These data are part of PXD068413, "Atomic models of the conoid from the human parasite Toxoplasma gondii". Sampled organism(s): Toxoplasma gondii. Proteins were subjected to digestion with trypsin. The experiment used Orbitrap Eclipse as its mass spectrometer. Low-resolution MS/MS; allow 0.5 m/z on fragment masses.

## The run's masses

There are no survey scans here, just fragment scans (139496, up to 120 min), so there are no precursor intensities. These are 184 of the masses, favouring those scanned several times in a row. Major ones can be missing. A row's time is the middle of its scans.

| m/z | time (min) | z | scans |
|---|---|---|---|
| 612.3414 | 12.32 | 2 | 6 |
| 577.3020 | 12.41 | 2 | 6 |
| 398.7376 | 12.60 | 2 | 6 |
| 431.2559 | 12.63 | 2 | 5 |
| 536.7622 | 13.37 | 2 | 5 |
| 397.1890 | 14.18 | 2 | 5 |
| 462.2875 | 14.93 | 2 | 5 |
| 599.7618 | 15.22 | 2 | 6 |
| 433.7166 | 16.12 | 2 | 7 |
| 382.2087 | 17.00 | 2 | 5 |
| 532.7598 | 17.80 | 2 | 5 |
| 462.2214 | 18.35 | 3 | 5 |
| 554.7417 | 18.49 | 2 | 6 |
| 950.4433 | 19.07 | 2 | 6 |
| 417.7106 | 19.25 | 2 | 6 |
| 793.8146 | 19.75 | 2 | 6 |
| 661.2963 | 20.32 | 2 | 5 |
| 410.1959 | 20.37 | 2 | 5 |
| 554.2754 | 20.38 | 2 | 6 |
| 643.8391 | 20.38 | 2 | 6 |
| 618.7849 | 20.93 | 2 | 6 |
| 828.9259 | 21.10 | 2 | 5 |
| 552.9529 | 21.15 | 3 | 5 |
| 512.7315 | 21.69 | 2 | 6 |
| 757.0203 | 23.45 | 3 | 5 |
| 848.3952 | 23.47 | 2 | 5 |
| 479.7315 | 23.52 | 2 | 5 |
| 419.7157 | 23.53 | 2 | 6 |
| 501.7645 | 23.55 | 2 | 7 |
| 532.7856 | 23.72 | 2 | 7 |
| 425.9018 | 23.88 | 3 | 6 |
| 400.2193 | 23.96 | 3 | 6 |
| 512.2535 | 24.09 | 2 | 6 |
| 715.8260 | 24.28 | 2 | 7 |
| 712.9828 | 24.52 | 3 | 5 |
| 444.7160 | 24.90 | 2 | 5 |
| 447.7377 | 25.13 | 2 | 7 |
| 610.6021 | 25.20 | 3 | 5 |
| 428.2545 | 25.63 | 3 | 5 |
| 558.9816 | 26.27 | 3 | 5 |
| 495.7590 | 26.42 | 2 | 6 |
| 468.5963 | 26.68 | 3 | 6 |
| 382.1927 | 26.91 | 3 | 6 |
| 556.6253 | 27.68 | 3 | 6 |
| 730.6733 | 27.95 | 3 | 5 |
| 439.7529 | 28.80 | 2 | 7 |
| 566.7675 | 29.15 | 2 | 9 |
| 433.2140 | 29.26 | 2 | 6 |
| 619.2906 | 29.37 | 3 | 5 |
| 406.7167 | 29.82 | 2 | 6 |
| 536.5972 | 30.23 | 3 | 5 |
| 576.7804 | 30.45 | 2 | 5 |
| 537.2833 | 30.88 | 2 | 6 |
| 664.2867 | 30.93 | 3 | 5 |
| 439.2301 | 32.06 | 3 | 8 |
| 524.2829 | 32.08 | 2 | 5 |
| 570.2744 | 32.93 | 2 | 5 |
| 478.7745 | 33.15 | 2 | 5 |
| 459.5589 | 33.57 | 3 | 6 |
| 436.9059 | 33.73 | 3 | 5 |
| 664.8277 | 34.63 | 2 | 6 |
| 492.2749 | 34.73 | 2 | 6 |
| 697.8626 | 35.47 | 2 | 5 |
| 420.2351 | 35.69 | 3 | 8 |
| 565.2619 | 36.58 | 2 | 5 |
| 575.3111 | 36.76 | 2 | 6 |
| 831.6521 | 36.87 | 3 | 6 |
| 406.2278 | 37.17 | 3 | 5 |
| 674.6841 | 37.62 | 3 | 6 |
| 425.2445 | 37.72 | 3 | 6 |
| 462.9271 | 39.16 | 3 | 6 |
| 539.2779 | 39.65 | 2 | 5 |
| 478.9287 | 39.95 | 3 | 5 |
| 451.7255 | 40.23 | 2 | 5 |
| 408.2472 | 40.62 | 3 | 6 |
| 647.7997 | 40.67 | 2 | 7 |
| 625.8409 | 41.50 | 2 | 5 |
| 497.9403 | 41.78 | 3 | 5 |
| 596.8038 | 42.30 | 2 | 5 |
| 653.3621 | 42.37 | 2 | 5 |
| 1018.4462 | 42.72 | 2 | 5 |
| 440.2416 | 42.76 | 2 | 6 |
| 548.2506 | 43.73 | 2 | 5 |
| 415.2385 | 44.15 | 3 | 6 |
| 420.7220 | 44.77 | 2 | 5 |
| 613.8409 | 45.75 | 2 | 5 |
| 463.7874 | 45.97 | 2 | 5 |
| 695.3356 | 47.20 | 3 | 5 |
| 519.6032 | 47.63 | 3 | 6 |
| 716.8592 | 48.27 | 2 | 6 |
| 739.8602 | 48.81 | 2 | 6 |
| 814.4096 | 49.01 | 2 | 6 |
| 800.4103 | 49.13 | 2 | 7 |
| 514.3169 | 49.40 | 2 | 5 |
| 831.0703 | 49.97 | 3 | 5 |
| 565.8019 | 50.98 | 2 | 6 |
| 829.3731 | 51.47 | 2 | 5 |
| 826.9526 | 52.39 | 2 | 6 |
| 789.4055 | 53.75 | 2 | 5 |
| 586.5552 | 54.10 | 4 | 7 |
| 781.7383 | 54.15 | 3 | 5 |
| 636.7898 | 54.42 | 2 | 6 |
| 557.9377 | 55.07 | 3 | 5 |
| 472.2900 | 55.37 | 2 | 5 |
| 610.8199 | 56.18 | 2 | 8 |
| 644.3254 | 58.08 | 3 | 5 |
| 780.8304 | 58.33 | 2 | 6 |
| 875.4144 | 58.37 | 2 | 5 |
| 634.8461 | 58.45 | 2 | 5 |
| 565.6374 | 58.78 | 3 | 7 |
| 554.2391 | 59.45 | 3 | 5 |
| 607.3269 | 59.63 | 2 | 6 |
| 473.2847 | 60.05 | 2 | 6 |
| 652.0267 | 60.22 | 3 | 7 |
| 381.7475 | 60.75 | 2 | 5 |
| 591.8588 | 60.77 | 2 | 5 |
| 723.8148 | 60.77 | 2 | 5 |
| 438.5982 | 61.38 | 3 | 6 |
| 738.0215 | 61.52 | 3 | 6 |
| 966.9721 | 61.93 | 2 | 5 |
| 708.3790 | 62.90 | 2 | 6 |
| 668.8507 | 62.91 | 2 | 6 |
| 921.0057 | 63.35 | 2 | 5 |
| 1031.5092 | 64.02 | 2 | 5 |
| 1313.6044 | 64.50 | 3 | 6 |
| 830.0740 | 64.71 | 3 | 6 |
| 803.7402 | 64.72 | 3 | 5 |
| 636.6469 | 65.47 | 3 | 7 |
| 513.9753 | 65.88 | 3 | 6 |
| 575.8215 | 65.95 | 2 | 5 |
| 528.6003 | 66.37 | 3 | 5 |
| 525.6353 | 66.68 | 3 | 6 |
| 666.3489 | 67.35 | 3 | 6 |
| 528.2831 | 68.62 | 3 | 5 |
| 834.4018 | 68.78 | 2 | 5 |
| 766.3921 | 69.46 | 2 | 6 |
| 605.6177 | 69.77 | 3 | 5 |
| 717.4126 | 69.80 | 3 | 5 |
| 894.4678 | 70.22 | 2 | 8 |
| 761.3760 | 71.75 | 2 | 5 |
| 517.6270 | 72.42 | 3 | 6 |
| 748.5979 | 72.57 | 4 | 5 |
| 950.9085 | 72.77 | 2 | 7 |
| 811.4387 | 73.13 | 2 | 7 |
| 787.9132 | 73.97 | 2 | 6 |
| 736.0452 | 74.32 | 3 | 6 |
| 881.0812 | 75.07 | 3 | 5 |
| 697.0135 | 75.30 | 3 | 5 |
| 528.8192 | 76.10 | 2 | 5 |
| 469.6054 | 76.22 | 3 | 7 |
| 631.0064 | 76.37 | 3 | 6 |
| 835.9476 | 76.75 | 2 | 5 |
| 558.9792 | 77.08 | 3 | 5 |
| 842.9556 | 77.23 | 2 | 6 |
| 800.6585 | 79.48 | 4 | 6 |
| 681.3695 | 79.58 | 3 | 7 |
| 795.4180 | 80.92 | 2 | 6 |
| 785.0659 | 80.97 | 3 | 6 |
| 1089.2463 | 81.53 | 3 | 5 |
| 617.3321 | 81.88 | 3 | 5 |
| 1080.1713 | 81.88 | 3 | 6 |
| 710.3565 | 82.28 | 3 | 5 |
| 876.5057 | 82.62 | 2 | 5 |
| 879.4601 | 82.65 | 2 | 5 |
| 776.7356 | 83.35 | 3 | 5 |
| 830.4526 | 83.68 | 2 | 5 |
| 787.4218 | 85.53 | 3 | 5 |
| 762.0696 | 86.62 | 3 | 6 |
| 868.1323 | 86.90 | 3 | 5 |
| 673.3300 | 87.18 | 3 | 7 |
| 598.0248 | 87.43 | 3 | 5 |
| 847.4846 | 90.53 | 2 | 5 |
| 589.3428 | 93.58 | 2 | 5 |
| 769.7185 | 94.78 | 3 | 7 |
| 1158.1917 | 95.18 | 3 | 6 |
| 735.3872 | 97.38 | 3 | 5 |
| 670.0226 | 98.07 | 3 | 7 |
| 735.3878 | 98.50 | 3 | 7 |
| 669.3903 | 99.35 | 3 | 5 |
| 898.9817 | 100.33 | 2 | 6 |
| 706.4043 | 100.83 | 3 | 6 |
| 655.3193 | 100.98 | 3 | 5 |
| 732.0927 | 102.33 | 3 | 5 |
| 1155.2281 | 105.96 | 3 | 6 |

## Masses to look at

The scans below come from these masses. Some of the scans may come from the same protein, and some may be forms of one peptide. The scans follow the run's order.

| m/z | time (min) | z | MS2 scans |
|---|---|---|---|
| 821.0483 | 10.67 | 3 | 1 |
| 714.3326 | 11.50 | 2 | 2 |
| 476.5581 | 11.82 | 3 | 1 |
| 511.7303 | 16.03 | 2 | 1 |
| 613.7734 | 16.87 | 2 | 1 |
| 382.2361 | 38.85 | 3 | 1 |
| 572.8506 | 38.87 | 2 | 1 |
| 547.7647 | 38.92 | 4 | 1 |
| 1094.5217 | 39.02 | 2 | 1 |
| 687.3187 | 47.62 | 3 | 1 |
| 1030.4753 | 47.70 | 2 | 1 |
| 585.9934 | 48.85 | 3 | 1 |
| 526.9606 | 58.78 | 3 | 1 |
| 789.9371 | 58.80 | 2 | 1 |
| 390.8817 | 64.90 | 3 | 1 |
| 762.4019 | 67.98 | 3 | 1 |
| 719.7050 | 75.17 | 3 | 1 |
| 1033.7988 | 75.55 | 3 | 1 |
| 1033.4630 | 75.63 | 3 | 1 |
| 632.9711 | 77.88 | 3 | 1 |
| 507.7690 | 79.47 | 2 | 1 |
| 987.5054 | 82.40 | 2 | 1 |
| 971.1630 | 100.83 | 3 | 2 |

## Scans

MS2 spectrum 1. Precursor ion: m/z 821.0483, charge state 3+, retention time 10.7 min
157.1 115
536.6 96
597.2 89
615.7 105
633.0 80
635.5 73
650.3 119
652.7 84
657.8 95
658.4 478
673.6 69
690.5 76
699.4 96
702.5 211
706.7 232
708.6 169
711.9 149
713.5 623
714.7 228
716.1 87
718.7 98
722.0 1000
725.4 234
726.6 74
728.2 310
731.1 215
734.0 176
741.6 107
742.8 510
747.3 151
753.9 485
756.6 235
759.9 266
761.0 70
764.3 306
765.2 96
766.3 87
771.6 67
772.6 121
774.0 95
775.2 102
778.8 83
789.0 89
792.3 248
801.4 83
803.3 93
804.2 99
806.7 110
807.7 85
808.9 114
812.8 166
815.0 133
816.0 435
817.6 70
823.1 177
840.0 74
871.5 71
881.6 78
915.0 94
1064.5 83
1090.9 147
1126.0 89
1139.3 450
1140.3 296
Candidates, best first:
- SPPSHQSPHGEKKEQEGSAC(+57.02)QR, probability 90%
From: Phytanoyl-CoA dioxygenase (PhyH) superfamily protein (TGME49_313970, S8EXT4)
Peak labels:
m/z 1064.5: y9+
m/z 725.4: y12++ +EKK
m/z 753.9: y13++ +G
m/z 1090.9: y19++
m/z 1139.3: y20++ +P
m/z 759.9: y20+++
m/z 792.3: y21+++ +P
m/z 635.5: b12++
m/z 699.4: b13++ +K
m/z 764.3: b14++ +E
m/z 801.4: b8-NH3+
m/z 690.5: b13-H2O++
m/z 157.1: a2+ or y1-H2O+

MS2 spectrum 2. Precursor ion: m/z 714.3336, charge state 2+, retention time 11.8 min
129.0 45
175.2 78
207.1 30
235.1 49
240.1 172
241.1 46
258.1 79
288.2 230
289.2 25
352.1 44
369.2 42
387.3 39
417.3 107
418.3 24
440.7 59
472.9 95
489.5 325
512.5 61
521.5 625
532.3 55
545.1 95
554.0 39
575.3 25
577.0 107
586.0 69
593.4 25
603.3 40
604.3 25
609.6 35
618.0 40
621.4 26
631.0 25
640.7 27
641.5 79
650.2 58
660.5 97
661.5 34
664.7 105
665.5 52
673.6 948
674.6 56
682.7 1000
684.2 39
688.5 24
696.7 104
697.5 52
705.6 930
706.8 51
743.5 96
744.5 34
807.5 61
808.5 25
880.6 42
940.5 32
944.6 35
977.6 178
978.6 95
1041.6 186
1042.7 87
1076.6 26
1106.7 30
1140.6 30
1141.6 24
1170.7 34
Candidates, best first:
- EQEPHM(+15.99)KDEIR, probability 99%
From: ARM repeats containing protein (TGME49_261440, A0A125YNN5)
Peak labels:
m/z 175.2: y1+ +R
m/z 288.2: y2+ +I
m/z 417.3: y3+ +E
m/z 532.3: y4+ +D
m/z 660.5: y5+ +K
m/z 807.5: y6+ +M(+15.99)
m/z 944.6: y7+ +H
m/z 472.9: y7++
m/z 1041.6: y8+ +P
m/z 521.5: y8++
m/z 1170.7: y9+ +E
m/z 586.0: y9++
m/z 258.1: b2+ +EQ
m/z 387.3: b3+ +E
m/z 621.4: b5+ +PH
m/z 1140.6: b9+
m/z 577.0: y9-H2O++
m/z 240.1: b2-H2O+
m/z 369.2: b3-H2O+
m/z 603.3: b5-H2O+
m/z 593.4: a5+
m/z 705.6: precursor-H2O++
m/z 418.3: y3+ M+1
m/z 661.5: y5+ M+1
m/z 808.5: y6+ M+1
m/z 1042.7: y8+ M+1
m/z 1141.6: b9+ M+1

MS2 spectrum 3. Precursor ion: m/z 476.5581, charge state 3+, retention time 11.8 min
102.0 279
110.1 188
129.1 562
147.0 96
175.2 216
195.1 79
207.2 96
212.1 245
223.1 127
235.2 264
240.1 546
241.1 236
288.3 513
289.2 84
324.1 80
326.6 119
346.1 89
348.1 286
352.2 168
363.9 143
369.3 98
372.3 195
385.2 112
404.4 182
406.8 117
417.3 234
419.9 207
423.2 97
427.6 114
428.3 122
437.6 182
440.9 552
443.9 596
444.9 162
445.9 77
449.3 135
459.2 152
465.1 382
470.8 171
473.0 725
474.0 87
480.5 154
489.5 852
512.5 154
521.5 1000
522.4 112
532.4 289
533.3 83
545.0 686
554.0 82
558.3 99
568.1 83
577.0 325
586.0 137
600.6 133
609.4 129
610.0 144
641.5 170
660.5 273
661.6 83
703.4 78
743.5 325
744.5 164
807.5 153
The same neutral mass as scan 2, at another charge and at about the same time. The peaks in common include that scan's y2+, y3+, y4+, y5+, y6+, y7++, y8++ and y9++.
Candidates, best first:
- EQEPHM(+15.99)KDEIR, probability 99%
From: ARM repeats containing protein (TGME49_261440, A0A125YNN5)
Peak labels:
m/z 175.2: y1+ +R
m/z 288.3: y2+ +I
m/z 417.3: y3+ +E
m/z 532.4: y4+ +D
m/z 660.5: y5+ +K
m/z 807.5: y6+ +M(+15.99)
m/z 404.4: y6++
m/z 473.0: y7++ +H
m/z 521.5: y8++ +P
m/z 586.0: y9++ +E
m/z 240.1: b2-H2O+
m/z 470.8: precursor-H2O+++
m/z 110.1: H immonium
m/z 533.3: y4+ M+1
m/z 661.6: y5+ M+1

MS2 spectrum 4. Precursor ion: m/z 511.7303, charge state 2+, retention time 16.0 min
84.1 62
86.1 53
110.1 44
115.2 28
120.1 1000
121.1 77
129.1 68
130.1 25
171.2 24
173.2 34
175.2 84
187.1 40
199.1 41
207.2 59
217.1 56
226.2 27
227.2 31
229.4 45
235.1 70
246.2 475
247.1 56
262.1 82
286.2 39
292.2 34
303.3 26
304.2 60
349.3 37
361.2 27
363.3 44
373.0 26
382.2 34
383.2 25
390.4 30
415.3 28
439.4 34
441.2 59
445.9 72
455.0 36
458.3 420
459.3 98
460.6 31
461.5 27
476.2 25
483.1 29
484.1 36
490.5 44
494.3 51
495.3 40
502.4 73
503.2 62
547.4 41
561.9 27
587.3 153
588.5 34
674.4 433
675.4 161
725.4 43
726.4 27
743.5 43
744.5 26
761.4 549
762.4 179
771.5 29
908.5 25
Candidates, best first:
- GGFSSEPDAR, probability 99%
From: Phytanoyl-CoA dioxygenase (PhyH) superfamily protein (TGME49_313970, S8EXT4)
Peak labels:
m/z 175.2: y1+ +R
m/z 246.2: y2+ +A
m/z 361.2: y3+ +D
m/z 458.3: y4+ +P
m/z 587.3: y5+ +E
m/z 674.4: y6+ +S
m/z 761.4: y7+ +S
m/z 908.5: y8+ +F
m/z 115.2: b2+ +GG
m/z 262.1: b3+ +F
m/z 349.3: b4+ +S
m/z 441.2: y4-NH3+
m/z 120.1: F immonium
m/z 459.3: y4+ M+1
m/z 588.5: y5+ M+1
m/z 675.4: y6+ M+1
m/z 762.4: y7+ M+1

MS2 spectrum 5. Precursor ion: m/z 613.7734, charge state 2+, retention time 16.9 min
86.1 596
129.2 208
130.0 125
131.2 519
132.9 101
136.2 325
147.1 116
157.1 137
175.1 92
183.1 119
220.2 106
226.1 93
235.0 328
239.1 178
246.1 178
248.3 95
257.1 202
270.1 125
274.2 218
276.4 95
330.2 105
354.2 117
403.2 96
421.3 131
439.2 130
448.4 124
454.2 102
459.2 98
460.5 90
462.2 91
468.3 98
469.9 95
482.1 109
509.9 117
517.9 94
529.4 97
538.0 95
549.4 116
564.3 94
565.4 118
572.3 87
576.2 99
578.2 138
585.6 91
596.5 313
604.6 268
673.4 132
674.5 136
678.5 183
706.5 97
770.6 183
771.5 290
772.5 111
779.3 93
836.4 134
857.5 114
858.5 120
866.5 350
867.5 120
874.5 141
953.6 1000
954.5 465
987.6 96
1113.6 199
Candidates, best first:
- LC(+57.02)SSTC(+57.02)EIEK, probability 99%
From: ARM repeats containing protein (TGME49_261440, A0A125YNN5)
Peak labels:
m/z 147.1: y1+ +K
m/z 276.4: y2+ +E
m/z 678.5: y5+ +C(+57.02)EI
m/z 866.5: y7+ +ST
m/z 953.6: y8+ +S
m/z 1113.6: y9+ +C(+57.02)
m/z 274.2: b2+ +LC(+57.02)
m/z 448.4: b4+ +SS
m/z 549.4: b5+ +T
m/z 129.2: y1-H2O+
m/z 867.5: y7+ M+1
m/z 954.5: y8+ M+1

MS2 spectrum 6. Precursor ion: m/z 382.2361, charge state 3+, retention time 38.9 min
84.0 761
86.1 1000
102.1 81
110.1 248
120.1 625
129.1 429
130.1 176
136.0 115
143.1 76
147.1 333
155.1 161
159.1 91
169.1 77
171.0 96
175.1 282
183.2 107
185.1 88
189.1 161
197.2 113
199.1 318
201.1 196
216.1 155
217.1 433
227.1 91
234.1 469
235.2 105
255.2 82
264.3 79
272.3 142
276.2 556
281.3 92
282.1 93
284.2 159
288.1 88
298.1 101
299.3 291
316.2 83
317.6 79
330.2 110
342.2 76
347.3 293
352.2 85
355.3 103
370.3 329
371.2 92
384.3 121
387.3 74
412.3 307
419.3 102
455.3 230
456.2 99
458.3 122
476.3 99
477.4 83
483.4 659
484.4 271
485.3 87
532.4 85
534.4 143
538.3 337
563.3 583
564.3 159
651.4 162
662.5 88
Candidates, best first:
- KGLLAVSELSK, probability 99%
From: Phytanoyl-CoA dioxygenase (PhyH) superfamily protein (TGME49_313970, S8EXT4)
Peak labels:
m/z 147.1: y1+ +K
m/z 234.1: y2+ +S
m/z 347.3: y3+ +L
m/z 476.3: y4+ +E
m/z 563.3: y5+ +S
m/z 662.5: y6+ +V
m/z 299.3: b3+ +KGL
m/z 412.3: b4+ +L
m/z 483.4: b5+ +A
m/z 129.1: y1-H2O+
m/z 330.2: y3-NH3+
m/z 458.3: y4-H2O+
m/z 169.1: b2-NH3+
m/z 384.3: a4+
m/z 86.1: L/I immonium
m/z 484.4: b5+ M+1
m/z 564.3: y5+ M+1

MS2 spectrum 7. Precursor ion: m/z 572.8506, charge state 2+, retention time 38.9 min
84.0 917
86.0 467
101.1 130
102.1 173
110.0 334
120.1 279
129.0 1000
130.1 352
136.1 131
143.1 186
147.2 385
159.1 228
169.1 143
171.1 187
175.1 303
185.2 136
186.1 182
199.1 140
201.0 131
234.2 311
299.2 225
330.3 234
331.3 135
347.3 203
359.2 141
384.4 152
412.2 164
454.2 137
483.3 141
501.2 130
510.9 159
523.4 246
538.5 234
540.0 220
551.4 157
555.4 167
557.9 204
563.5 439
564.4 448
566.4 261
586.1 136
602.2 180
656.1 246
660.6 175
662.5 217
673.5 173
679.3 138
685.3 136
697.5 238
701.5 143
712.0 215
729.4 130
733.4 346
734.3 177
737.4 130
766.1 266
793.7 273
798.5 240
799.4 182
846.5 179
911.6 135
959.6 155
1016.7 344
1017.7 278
Same neutral mass as scan 6, at another charge and at about the same time. The peaks in common include that scan's b3+, b5+, y1+, y2+, y3+, y5+ and y6+.
Candidates, best first:
- KGLLAVSELSK, probability 99%
From: Phytanoyl-CoA dioxygenase (PhyH) superfamily protein (TGME49_313970, S8EXT4)
Peak labels:
m/z 147.2: y1+ +K
m/z 234.2: y2+ +S
m/z 347.3: y3+ +L
m/z 563.5: y5+ +SE
m/z 662.5: y6+ +V
m/z 733.4: y7+ +A
m/z 846.5: y8+ +L
m/z 959.6: y9+ +L
m/z 1016.7: y10+ +G
m/z 186.1: b2+ +KG
m/z 299.2: b3+ +L
m/z 483.3: b5+ +LA
m/z 798.5: b8+ +VSE
m/z 911.6: b9+ +L
m/z 169.1: b2-NH3+
m/z 101.1: a1+
m/z 384.4: a4+
m/z 86.0: L/I immonium
m/z 734.3: y7+ M+1
m/z 1017.7: y10+ M+1

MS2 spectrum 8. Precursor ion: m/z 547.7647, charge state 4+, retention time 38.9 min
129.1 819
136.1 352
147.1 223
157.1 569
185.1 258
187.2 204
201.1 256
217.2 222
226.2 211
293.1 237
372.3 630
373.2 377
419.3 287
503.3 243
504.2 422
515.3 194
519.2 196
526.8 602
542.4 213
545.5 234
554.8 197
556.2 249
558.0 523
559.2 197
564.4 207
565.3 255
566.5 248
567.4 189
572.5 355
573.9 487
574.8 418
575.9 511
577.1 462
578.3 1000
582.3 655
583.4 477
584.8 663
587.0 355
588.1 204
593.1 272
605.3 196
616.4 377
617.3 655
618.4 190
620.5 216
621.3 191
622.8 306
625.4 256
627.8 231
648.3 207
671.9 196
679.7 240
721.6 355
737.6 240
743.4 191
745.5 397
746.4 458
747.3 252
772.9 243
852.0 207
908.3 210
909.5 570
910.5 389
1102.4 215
Candidates, best first:
- GVTDISAADDELDDGRADPKK, probability 98%
From: Phytanoyl-CoA dioxygenase (PhyH) superfamily protein (TGME49_313970, S8EXT4)
Peak labels:
m/z 147.1: y1+ +K
m/z 372.3: y3+ +PK
m/z 558.0: y10++
m/z 622.8: y11++ +E
m/z 679.7: y12++ +D
m/z 737.6: y13++ +D
m/z 772.9: y14++ +A
m/z 157.1: b2+ +GV
m/z 129.1: a2+ or y1-H2O+

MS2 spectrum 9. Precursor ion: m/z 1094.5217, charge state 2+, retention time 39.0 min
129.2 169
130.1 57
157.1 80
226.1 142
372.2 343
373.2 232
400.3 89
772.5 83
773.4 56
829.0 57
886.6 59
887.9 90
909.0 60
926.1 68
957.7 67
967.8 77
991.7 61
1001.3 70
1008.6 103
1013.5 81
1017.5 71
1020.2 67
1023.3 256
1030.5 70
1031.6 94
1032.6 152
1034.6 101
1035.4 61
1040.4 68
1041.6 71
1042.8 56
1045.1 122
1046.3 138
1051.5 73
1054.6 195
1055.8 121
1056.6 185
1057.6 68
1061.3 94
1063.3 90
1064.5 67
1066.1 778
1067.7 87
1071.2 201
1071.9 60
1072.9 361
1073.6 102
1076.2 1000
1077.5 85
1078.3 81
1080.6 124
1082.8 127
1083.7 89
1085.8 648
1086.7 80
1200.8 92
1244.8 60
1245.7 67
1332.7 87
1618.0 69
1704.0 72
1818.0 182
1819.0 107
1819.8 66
Candidates, best first:
- GVTDISAADDELDDGRADPKK, probability 90%
From: Phytanoyl-CoA dioxygenase (PhyH) superfamily protein (TGME49_313970, S8EXT4)
Peak labels:
m/z 372.2: y3+ +PKK
m/z 886.6: y8+
m/z 1001.3: y9+ +D
m/z 1066.1: y20++
m/z 157.1: b2+ +GV
m/z 1056.6: b11-H2O+
m/z 129.2: a2+ or y1-H2O+
m/z 1085.8: precursor-H2O++
m/z 1057.6: b11-H2O+ M+1

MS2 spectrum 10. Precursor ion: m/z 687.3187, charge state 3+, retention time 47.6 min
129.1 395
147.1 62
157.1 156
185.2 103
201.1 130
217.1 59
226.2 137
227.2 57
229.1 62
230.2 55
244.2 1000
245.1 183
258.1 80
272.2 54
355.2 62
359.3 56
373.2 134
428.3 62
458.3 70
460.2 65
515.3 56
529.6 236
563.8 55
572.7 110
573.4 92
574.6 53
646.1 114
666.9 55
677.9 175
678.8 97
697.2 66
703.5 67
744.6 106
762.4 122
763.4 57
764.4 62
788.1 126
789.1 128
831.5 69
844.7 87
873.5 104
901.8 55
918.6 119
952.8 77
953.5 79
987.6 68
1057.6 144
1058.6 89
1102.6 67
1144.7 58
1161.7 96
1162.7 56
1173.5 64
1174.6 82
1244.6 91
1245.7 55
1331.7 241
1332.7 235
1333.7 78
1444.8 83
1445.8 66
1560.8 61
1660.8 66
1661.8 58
Compared with scan 9, the neutral mass is about 128.09 Da lighter. Recurring here: that scan's b2+. Shifted by that mass: that scan's y3+ to 244.2 (y2+ here), y9+ to 873.5 (y8+ here).
Candidates, best first:
- GVTDISAADDELDDGRADPK, probability 90%
From: Phytanoyl-CoA dioxygenase (PhyH) superfamily protein (TGME49_313970, S8EXT4)
Peak labels:
m/z 147.1: y1+ +K
m/z 244.2: y2+ +P
m/z 359.3: y3+ +D
m/z 873.5: y8+
m/z 744.6: y14++
m/z 788.1: y15++ +S
m/z 844.7: y16++ +I
m/z 901.8: y17++ +D
m/z 952.8: y18++ +T
m/z 157.1: b2+ +GV
m/z 258.1: b3+ +T
m/z 373.2: b4+ +D
m/z 573.4: b6+ +IS
m/z 226.2: y2-H2O+
m/z 355.2: b4-H2O+
m/z 458.3: a5+
m/z 129.1: a2+ or y1-H2O+

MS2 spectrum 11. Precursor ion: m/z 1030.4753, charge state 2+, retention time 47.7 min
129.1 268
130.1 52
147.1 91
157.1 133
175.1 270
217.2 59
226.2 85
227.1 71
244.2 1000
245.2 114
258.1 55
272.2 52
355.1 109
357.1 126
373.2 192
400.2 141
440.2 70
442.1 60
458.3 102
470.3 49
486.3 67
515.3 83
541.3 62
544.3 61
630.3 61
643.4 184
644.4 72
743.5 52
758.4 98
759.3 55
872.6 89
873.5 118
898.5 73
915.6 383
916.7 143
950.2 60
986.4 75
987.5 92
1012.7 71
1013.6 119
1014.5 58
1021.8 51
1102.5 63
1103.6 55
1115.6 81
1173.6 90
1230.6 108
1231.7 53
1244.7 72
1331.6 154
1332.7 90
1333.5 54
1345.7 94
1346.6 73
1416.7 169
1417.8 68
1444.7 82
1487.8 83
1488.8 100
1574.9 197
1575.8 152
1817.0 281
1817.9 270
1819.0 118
Same neutral mass as scan 10, at another charge and at about the same time. The peaks in common include scan 10's b2+, b3+, b4+, y1+, y2+ and y8+.
Candidates, best first:
- GVTDISAADDELDDGRADPK, probability 99%
From: Phytanoyl-CoA dioxygenase (PhyH) superfamily protein (TGME49_313970, S8EXT4)
Peak labels:
m/z 147.1: y1+ +K
m/z 244.2: y2+ +P
m/z 643.4: y6+
m/z 758.4: y7+ +D
m/z 873.5: y8+ +D
m/z 1115.6: y10+ +EL
m/z 1230.6: y11+ +D
m/z 1345.7: y12+ +D
m/z 1416.7: y13+ +A
m/z 1487.8: y14+ +A
m/z 1574.9: y15+ +S
m/z 157.1: b2+ +GV
m/z 258.1: b3+ +T
m/z 373.2: b4+ +D
m/z 486.3: b5+ +I
m/z 644.4: b7+ +SA
m/z 1817.0: b18+
m/z 226.2: y2-H2O+
m/z 355.1: b4-H2O+
m/z 458.3: a5+
m/z 129.1: a2+ or y1-H2O+
m/z 759.3: y7+ M+1
m/z 1231.7: y11+ M+1
m/z 1346.6: y12+ M+1
m/z 1417.8: y13+ M+1
m/z 1575.8: y15+ M+1
m/z 1817.9: b18+ M+1

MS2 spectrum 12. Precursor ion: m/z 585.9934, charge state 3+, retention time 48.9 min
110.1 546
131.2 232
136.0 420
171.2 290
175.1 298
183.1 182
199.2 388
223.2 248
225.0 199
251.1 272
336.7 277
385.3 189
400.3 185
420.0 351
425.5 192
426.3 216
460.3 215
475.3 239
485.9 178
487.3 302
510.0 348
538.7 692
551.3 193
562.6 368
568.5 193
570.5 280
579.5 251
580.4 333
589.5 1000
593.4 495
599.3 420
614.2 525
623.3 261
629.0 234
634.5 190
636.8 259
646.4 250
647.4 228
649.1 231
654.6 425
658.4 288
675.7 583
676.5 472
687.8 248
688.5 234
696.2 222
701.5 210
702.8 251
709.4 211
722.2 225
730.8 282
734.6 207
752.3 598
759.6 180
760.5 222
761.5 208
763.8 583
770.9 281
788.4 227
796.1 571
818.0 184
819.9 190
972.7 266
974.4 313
Candidates, best first:
- AASHVLPLEYHLHLR, probability 99%
From: Phytanoyl-CoA dioxygenase (PhyH) superfamily protein (TGME49_313970, S8EXT4)
Peak labels:
m/z 175.1: y1+ +R
m/z 425.5: y3+ +HL
m/z 538.7: y4+ +L
m/z 675.7: y5+ +H
m/z 420.0: y6++ +Y
m/z 589.5: y9++ +PLE
m/z 763.8: y12++ +HVL
m/z 510.0: y12+++
m/z 562.6: y14+++ +AS
m/z 579.5: b6+
m/z 580.4: precursor-H2O+++
m/z 110.1: H immonium
m/z 136.0: Y immonium

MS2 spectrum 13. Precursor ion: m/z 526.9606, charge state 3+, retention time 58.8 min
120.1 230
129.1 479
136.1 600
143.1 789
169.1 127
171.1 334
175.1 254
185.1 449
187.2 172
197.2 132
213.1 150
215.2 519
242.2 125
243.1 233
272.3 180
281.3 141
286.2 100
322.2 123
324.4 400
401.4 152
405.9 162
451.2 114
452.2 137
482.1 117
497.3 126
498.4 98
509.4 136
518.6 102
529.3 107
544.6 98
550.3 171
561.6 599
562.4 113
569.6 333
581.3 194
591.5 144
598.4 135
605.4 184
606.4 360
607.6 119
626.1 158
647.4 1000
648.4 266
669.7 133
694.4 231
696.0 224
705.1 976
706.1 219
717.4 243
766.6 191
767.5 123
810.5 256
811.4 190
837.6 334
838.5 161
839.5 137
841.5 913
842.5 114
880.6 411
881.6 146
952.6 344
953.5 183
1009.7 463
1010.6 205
Candidates, best first:
- AVASLKEYGVC(+57.02)IIR, probability 99%
From: Phytanoyl-CoA dioxygenase (PhyH) superfamily protein (TGME49_313970, S8EXT4)
Peak labels:
m/z 175.1: y1+ +R
m/z 401.4: y3+ +II
m/z 561.6: y4+ +C(+57.02)
m/z 281.3: y4++
m/z 717.4: y6+ +GV
m/z 880.6: y7+ +Y
m/z 1009.7: y8+ +E
m/z 569.6: y9++ +K
m/z 626.1: y10++ +L
m/z 669.7: y11++ +S
m/z 705.1: y12++ +A
m/z 171.1: b2+ +AV
m/z 242.2: b3+ +A
m/z 143.1: a2+
m/z 136.1: Y immonium
m/z 562.4: y4+ M+1
m/z 881.6: y7+ M+1
m/z 1010.6: y8+ M+1

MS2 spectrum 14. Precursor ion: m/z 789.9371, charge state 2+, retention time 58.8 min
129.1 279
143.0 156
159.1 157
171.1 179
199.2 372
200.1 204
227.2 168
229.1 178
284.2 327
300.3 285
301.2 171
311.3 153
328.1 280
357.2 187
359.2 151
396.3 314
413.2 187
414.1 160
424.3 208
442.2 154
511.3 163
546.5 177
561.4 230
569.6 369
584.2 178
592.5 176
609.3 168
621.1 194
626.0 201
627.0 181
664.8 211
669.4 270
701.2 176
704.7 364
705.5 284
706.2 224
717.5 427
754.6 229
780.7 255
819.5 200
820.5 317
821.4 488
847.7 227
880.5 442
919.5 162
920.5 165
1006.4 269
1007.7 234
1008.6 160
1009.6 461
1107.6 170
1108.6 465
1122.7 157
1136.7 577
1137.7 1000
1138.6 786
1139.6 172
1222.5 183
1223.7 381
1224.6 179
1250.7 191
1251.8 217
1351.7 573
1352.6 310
Same neutral mass as scan 13, in a different charge state and at about the same time. Recurring here: that scan's b2+, y4+, y6+, y7+, y8+, y9++, y10++ and y11++.
Candidates, best first:
- AVASLKEYGVC(+57.02)IIR, probability 99%
From: Phytanoyl-CoA dioxygenase (PhyH) superfamily protein (TGME49_313970, S8EXT4)
Peak labels:
m/z 561.4: y4+
m/z 717.5: y6+ +GV
m/z 880.5: y7+ +Y
m/z 1009.6: y8+ +E
m/z 1137.7: y9+ +K
m/z 569.6: y9++
m/z 1250.7: y10+ +L
m/z 626.0: y10++
m/z 669.4: y11++ +S
m/z 754.6: y13++ +VA
m/z 171.1: b2+ +AV
m/z 442.2: b5+ +ASL
m/z 919.5: b9+
m/z 311.3: b4-H2O+
m/z 424.3: b5-H2O+
m/z 143.0: a2+
m/z 1138.6: y9+ M+1

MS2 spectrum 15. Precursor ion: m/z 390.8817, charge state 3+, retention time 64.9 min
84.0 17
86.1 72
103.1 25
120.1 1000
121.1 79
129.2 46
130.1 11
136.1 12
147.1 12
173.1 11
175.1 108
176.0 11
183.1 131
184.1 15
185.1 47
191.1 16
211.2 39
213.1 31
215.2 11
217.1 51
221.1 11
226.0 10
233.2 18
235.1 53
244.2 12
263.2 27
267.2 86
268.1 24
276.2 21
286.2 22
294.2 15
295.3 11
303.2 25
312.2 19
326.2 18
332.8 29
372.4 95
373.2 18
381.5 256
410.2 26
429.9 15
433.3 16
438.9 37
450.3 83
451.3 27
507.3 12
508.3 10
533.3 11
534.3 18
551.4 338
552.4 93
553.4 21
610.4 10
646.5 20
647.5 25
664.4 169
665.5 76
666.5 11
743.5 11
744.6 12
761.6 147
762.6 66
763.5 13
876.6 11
Candidates, best first:
- FFDPLTFKR, probability 99%
From: Phytanoyl-CoA dioxygenase (PhyH) superfamily protein (TGME49_313970, S8EXT4)
Peak labels:
m/z 175.1: y1+ +R
m/z 303.2: y2+ +K
m/z 450.3: y3+ +F
m/z 551.4: y4+ +T
m/z 276.2: y4++
m/z 664.4: y5+ +L
m/z 332.8: y5++
m/z 761.6: y6+ +P
m/z 381.5: y6++
m/z 438.9: y7++ +D
m/z 410.2: b3+ +FFD
m/z 286.2: y2-NH3+
m/z 647.5: y5-NH3+
m/z 372.4: y6-H2O++
m/z 267.2: a2+
m/z 86.1: L/I immonium
m/z 120.1: F immonium
m/z 451.3: y3+ M+1
m/z 552.4: y4+ M+1
m/z 665.5: y5+ M+1
m/z 762.6: y6+ M+1

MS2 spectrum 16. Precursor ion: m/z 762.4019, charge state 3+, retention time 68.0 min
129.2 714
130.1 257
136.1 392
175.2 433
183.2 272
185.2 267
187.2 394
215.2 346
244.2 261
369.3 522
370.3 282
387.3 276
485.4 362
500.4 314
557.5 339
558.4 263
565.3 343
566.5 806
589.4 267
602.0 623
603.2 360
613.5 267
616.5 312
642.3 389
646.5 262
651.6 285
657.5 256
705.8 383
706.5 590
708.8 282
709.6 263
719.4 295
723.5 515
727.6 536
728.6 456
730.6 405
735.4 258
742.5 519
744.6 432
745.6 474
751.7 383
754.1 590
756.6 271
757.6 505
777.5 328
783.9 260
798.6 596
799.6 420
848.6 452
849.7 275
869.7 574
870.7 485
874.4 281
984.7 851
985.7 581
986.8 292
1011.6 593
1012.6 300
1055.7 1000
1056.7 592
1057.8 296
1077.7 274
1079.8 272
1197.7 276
Candidates, best first:
- KLQDC(+57.02)KDQDVADAANLLLVR, probability 99%
From: ARM repeats containing protein (TGME49_261440, A0A125YNN5)
Peak labels:
m/z 175.2: y1+ +R
m/z 500.4: y4+ +LLV
m/z 613.5: y5+ +L
m/z 727.6: y6+ +N
m/z 798.6: y7+ +A
m/z 869.7: y8+ +A
m/z 984.7: y9+ +D
m/z 1055.7: y10+ +A
m/z 485.4: b4+
m/z 566.5: b9++
m/z 651.6: b11++ +VA
m/z 708.8: b12++ +D
m/z 744.6: b13++ +A
m/z 735.4: b13-H2O++
m/z 387.3: y3+ or b6++
m/z 985.7: y9+ M+1
m/z 1056.7: y10+ M+1

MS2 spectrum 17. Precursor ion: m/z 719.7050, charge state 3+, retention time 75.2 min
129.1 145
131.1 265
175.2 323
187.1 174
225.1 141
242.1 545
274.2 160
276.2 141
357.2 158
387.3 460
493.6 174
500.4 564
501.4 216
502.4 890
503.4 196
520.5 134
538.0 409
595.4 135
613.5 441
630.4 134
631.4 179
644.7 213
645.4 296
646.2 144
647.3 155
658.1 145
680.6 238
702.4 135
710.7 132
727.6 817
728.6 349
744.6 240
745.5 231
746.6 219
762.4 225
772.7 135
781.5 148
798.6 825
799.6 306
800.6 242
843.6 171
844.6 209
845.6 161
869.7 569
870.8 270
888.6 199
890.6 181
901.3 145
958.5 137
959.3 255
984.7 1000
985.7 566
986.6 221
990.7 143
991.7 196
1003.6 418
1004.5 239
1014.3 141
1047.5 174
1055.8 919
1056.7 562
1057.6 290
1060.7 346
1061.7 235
Relative to scan 16, this peptide measures about 128.09 Da lighter. The peaks in common include scan 16's y1+, y4+, y5+, y6+, y7+, y8+, y9+ and y10+. Shifted by that mass, divided by the ion's charge: scan 16's b4+ to 357.2 (b3+ here), b9++ to 502.4 (b8++ here), b12++ to 644.7 (b11++ here), b13++ to 680.6 (b12++ here).
Candidates, best first:
- LQDC(+57.02)KDQDVADAANLLLVR, probability 99%
From: ARM repeats containing protein (TGME49_261440, A0A125YNN5)
Peak labels:
m/z 175.2: y1+ +R
m/z 274.2: y2+ +V
m/z 387.3: y3+ +L
m/z 500.4: y4+ +L
m/z 613.5: y5+ +L
m/z 727.6: y6+ +N
m/z 798.6: y7+ +A
m/z 869.7: y8+ +A
m/z 984.7: y9+ +D
m/z 1055.8: y10+ +A
m/z 901.3: y16++
m/z 958.5: y17++ +D
m/z 242.1: b2+ +LQ
m/z 357.2: b3+ +D
m/z 645.4: b5+ +C(+57.02)K
m/z 888.6: b7+ +DQ
m/z 1003.6: b8+ +D
m/z 502.4: b8++
m/z 644.7: b11++ +VAD
m/z 680.6: b12++ +A
m/z 781.5: y7-NH3+
m/z 501.4: y4+ M+1
m/z 646.2: b5+ M+1
m/z 728.6: y6+ M+1
m/z 799.6: y7+ M+1
m/z 870.8: y8+ M+1
m/z 985.7: y9+ M+1
m/z 1004.5: b8+ M+1
m/z 1056.7: y10+ M+1

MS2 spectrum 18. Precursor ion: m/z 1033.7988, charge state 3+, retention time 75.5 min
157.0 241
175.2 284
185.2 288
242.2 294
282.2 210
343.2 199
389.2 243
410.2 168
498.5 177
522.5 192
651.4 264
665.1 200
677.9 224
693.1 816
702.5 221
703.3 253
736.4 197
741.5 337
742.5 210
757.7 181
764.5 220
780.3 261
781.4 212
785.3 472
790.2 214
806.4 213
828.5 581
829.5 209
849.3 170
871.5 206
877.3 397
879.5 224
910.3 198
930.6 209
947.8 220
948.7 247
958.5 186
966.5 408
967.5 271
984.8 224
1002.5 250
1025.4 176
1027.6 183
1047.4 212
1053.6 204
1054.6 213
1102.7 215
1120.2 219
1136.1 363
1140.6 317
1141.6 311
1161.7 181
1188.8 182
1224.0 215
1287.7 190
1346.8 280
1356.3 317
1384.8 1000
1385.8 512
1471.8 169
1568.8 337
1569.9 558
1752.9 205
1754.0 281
Candidates, best first:
- LQM(+15.99)PPSASPSSSC(+57.02)PSPSPFSSSVEEFAER selected as M+1, probability 99%
From: Phytanoyl-CoA dioxygenase (PhyH) superfamily protein (TGME49_313970, S8EXT4)
Peak labels:
m/z 175.2: y1+ +R
m/z 522.5: y4+ +FAE
m/z 651.4: y5+ +E
m/z 780.3: y6+ +E
m/z 879.5: y7+ +V
m/z 966.5: y8+ +S
m/z 1053.6: y9+ +S
m/z 1140.6: y10+ +S
m/z 1287.7: y11+ +F
m/z 1384.8: y12+ +P
m/z 693.1: y12++
m/z 1471.8: y13+ +S
m/z 736.4: y13++
m/z 1568.8: y14+ +P
m/z 785.3: y14++
m/z 1752.9: y16+ +PS
m/z 877.3: y16++
m/z 1136.1: y21++
m/z 242.2: b2+ +LQ
m/z 389.2: b3+ +M(+15.99)
m/z 741.5: b7+
m/z 828.5: b8+ or y15++
m/z 1346.8: y26-H2O++ or b13+
m/z 1027.6: precursor-H2O+++
m/z 742.5: b7+ M+1
m/z 967.5: y8+ M+1
m/z 1385.8: y12+ M+1

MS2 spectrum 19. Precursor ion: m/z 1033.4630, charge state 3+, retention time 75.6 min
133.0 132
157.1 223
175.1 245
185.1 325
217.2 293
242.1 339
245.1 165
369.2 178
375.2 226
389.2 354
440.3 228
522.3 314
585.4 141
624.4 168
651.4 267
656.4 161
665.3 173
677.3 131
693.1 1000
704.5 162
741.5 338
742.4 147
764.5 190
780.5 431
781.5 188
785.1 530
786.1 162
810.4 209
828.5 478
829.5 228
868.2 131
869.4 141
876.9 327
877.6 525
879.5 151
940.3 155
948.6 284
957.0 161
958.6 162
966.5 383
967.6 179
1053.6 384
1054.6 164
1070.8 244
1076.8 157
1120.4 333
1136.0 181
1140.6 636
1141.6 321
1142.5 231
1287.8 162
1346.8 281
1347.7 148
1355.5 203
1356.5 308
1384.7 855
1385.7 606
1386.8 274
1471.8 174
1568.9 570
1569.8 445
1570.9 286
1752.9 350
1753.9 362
Candidates, best first:
- LQM(+15.99)PPSASPSSSC(+57.02)PSPSPFSSSVEEFAER, probability 99%
From: Phytanoyl-CoA dioxygenase (PhyH) superfamily protein (TGME49_313970, S8EXT4)
Peak labels:
m/z 175.1: y1+ +R
m/z 375.2: y3+ +AE
m/z 522.3: y4+ +F
m/z 651.4: y5+ +E
m/z 780.5: y6+ +E
m/z 879.5: y7+ +V
m/z 440.3: y7++
m/z 966.5: y8+ +S
m/z 1053.6: y9+ +S
m/z 1140.6: y10+ +S
m/z 1287.8: y11+ +F
m/z 1384.7: y12+ +P
m/z 693.1: y12++
m/z 1471.8: y13+ +S
m/z 1568.9: y14+ +P
m/z 785.1: y14++
m/z 1752.9: y16+ +PS
m/z 876.9: y16++
m/z 957.0: y17++ +C(+57.02)
m/z 1136.0: y21++
m/z 1355.5: y26++
m/z 242.1: b2+ +LQ
m/z 389.2: b3+ +M(+15.99)
m/z 741.5: b7+
m/z 157.1: y1-H2O+
m/z 868.2: y16-H2O++
m/z 810.4: b8-H2O+
m/z 828.5: b8+ or y15++
m/z 1346.8: b13+ or y26-H2O++
m/z 742.4: b7+ M+1
m/z 781.5: y6+ M+1
m/z 967.6: y8+ M+1
m/z 1054.6: y9+ M+1
m/z 1141.6: y10+ M+1
m/z 1385.7: y12+ M+1
m/z 1569.8: y14+ M+1
m/z 1753.9: y16+ M+1

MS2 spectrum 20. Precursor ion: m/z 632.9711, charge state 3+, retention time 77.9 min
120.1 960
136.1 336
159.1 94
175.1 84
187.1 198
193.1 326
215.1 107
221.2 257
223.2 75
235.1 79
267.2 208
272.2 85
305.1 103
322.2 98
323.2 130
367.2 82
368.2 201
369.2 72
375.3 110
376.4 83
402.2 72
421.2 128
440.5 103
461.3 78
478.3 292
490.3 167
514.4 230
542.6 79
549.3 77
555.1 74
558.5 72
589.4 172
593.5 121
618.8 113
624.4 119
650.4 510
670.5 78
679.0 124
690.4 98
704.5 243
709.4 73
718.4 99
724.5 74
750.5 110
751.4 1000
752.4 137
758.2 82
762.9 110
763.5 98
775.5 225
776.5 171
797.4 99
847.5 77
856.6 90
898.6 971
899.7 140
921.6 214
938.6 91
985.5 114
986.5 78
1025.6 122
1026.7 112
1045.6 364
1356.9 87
Candidates, best first:
- DVGTPAPSFSYADVDLSR, probability 99%
From: Phytanoyl-CoA dioxygenase (PhyH) superfamily protein (TGME49_313970, S8EXT4)
Peak labels:
m/z 175.1: y1+ +R
m/z 375.3: y3+ +LS
m/z 490.3: y4+ +D
m/z 589.4: y5+ +V
m/z 775.5: y7+ +AD
m/z 938.6: y8+ +Y
m/z 1025.6: y9+ +S
m/z 679.0: y12++ +PSF
m/z 762.9: y14++ +PA
m/z 215.1: b2+ +DV
m/z 272.2: b3+ +G
m/z 187.1: a2+ or b4++
m/z 704.5: y6+ or b14++
m/z 120.1: F immonium
m/z 136.1: Y immonium

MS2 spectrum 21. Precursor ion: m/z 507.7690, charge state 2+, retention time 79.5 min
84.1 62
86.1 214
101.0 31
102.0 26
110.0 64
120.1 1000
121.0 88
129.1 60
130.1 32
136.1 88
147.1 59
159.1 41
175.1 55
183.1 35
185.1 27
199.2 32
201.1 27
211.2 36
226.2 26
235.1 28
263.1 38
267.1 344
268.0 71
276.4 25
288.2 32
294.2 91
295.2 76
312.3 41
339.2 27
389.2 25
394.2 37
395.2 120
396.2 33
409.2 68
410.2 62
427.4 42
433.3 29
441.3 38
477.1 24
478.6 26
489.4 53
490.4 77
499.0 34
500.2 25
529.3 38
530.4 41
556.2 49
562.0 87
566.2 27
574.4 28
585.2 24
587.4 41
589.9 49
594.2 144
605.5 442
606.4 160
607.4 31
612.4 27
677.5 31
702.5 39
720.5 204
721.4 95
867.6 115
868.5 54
Compared with scan 15, this peptide measures about 156.10 Da lighter. Shifted by that mass: scan 15's y2+ to 147.1 (y1+ here), y3+ to 294.2 (y2+ here), y4+ to 395.2 (y3+ here), y6+ to 605.5 (y5+ here).
Candidates, best first:
- FFDPLTFK, probability 99%
From: Phytanoyl-CoA dioxygenase (PhyH) superfamily protein (TGME49_313970, S8EXT4)
Peak labels:
m/z 147.1: y1+ +K
m/z 294.2: y2+ +F
m/z 395.2: y3+ +T
m/z 605.5: y5+ +PL
m/z 720.5: y6+ +D
m/z 867.6: y7+ +F
m/z 721.4: b6+
m/z 490.4: y4-H2O+
m/z 587.4: y5-H2O+
m/z 702.5: y6-H2O+
m/z 489.4: b4-H2O+
m/z 267.1: a2+
m/z 86.1: L/I immonium
m/z 396.2: y3+ M+1
m/z 606.4: y5+ M+1

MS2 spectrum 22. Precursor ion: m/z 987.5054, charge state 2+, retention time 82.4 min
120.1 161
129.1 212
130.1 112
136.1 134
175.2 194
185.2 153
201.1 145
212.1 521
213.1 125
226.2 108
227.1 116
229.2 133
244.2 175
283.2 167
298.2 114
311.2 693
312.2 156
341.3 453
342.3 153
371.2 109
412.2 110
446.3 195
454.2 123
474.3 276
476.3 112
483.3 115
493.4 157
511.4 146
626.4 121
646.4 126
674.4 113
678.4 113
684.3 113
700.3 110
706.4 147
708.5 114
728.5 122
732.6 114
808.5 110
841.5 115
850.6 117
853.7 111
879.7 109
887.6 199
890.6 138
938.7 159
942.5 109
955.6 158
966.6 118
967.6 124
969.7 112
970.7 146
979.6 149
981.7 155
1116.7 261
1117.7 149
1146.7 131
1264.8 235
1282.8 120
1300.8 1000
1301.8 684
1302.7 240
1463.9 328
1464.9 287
Candidates, best first:
- SLPNVYPSPEALTELSEK, probability 99%
From: Phytanoyl-CoA dioxygenase (PhyH) superfamily protein (TGME49_313970, S8EXT4)
Peak labels:
m/z 476.3: y4+
m/z 706.4: y6+ +TE
m/z 890.6: y8+ +AL
m/z 1116.7: y10+ +PE
m/z 1300.8: y12+ +PS
m/z 1463.9: y13+ +Y
m/z 732.6: y13++
m/z 887.6: y16++ +PNV
m/z 201.1: b2+ +SL
m/z 298.2: b3+ +P
m/z 412.2: b4+ +N
m/z 511.4: b5+ +V
m/z 674.4: b6+ +Y
m/z 955.6: b9+ +PSP
m/z 1282.8: y12-H2O+
m/z 493.4: b5-H2O+
m/z 841.5: b8-NH3+
m/z 938.7: b9-NH3+
m/z 483.3: a5+
m/z 646.4: a6+
m/z 136.1: Y immonium
m/z 1117.7: y10+ M+1
m/z 1301.8: y12+ M+1
m/z 1464.9: y13+ M+1

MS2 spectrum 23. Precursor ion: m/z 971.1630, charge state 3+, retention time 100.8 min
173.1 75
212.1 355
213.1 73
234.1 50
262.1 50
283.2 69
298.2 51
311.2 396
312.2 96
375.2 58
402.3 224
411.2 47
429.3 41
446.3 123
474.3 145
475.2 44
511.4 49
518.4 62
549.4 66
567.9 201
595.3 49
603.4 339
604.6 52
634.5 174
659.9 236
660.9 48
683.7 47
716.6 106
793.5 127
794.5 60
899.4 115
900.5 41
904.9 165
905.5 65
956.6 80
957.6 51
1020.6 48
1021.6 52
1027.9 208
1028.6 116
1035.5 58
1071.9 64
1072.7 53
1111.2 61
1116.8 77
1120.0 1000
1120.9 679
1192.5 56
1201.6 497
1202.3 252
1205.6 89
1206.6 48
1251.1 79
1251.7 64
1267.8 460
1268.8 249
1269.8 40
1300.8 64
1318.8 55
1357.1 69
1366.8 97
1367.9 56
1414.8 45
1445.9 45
Compared with scan 22, this peptide measures about 937.47 Da heavier. Shared peaks include scan 22's b3+ and b5+. Shifted by that mass, divided by the ion's charge: that scan's y13++ to 1201.6 (y21++ here).
Candidates, best first:
- SLPNVYPSPEALTELSEKYPFFPASK, probability 90%
From: Phytanoyl-CoA dioxygenase (PhyH) superfamily protein (TGME49_313970, S8EXT4)
Peak labels:
m/z 234.1: y2+ +SK
m/z 402.3: y4+ +PA
m/z 549.4: y5+ +F
m/z 793.5: y7+ +PF
m/z 956.6: y8+ +Y
m/z 1300.8: y11+ +SEK
m/z 1027.9: y18++
m/z 1120.0: y20++ +PS
m/z 1201.6: y21++ +Y
m/z 904.9: y24+++ +PNV
m/z 298.2: b3+ +SLP
m/z 511.4: b5+ +NV
m/z 1251.7: b12-NH3+
m/z 173.1: a2+
m/z 794.5: y7+ M+1
m/z 957.6: y8+ M+1

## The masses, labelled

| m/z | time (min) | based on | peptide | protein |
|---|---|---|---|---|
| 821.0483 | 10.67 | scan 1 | SPPSHQSPHGEKKEQEGSAC(+57.02)QR | Phytanoyl-CoA dioxygenase (PhyH) superfamily protein (S8EXT4) |
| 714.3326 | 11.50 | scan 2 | EQEPHM(+15.99)KDEIR | ARM repeats containing protein (A0A125YNN5) |
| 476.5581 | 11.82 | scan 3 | EQEPHM(+15.99)KDEIR | ARM repeats containing protein (A0A125YNN5) |
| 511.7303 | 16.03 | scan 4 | GGFSSEPDAR | Phytanoyl-CoA dioxygenase (PhyH) superfamily protein (S8EXT4) |
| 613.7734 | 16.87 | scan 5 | LC(+57.02)SSTC(+57.02)EIEK | ARM repeats containing protein (A0A125YNN5) |
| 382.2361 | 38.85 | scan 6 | KGLLAVSELSK | Phytanoyl-CoA dioxygenase (PhyH) superfamily protein (S8EXT4) |
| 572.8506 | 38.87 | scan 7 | KGLLAVSELSK | Phytanoyl-CoA dioxygenase (PhyH) superfamily protein (S8EXT4) |
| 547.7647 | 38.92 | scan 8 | GVTDISAADDELDDGRADPKK | Phytanoyl-CoA dioxygenase (PhyH) superfamily protein (S8EXT4) |
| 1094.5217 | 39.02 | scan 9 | GVTDISAADDELDDGRADPKK | Phytanoyl-CoA dioxygenase (PhyH) superfamily protein (S8EXT4) |
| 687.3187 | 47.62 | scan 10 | GVTDISAADDELDDGRADPK | Phytanoyl-CoA dioxygenase (PhyH) superfamily protein (S8EXT4) |
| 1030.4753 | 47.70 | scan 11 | GVTDISAADDELDDGRADPK | Phytanoyl-CoA dioxygenase (PhyH) superfamily protein (S8EXT4) |
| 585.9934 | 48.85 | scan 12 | AASHVLPLEYHLHLR | Phytanoyl-CoA dioxygenase (PhyH) superfamily protein (S8EXT4) |
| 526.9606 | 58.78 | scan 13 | AVASLKEYGVC(+57.02)IIR | Phytanoyl-CoA dioxygenase (PhyH) superfamily protein (S8EXT4) |
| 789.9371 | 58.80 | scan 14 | AVASLKEYGVC(+57.02)IIR | Phytanoyl-CoA dioxygenase (PhyH) superfamily protein (S8EXT4) |
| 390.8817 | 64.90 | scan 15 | FFDPLTFKR | Phytanoyl-CoA dioxygenase (PhyH) superfamily protein (S8EXT4) |
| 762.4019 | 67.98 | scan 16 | KLQDC(+57.02)KDQDVADAANLLLVR | ARM repeats containing protein (A0A125YNN5) |
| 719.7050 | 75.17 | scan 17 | LQDC(+57.02)KDQDVADAANLLLVR | ARM repeats containing protein (A0A125YNN5) |
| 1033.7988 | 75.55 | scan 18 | LQM(+15.99)PPSASPSSSC(+57.02)PSPSPFSSSVEEFAER selected as M+1 | Phytanoyl-CoA dioxygenase (PhyH) superfamily protein (S8EXT4) |
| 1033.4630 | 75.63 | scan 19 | LQM(+15.99)PPSASPSSSC(+57.02)PSPSPFSSSVEEFAER | Phytanoyl-CoA dioxygenase (PhyH) superfamily protein (S8EXT4) |
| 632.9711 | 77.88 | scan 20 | DVGTPAPSFSYADVDLSR | Phytanoyl-CoA dioxygenase (PhyH) superfamily protein (S8EXT4) |
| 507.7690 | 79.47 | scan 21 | FFDPLTFK | Phytanoyl-CoA dioxygenase (PhyH) superfamily protein (S8EXT4) |
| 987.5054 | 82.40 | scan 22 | SLPNVYPSPEALTELSEK | Phytanoyl-CoA dioxygenase (PhyH) superfamily protein (S8EXT4) |
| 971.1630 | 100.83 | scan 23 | SLPNVYPSPEALTELSEKYPFFPASK | Phytanoyl-CoA dioxygenase (PhyH) superfamily protein (S8EXT4) |

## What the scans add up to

- Scans 1, 4, 6, 7, 8, 9, 10, 11, 12, 13, 14, 15, 18, 19, 20, 21, 22 and 23: 13 peptides of Phytanoyl-CoA dioxygenase (PhyH) superfamily protein (TGME49_313970, S8EXT4). These scans cover residues 275-300, 306-320, 340-361, 414-442, 460-468, 483-500, 577-590, 670-679 and 704-734 of its 892 residues.
- Scans 2, 3, 5, 16 and 17: 4 peptides of ARM repeats containing protein (TGME49_261440, A0A125YNN5). These scans cover residues 59-68, 98-108 and 252-271 of its 274 residues.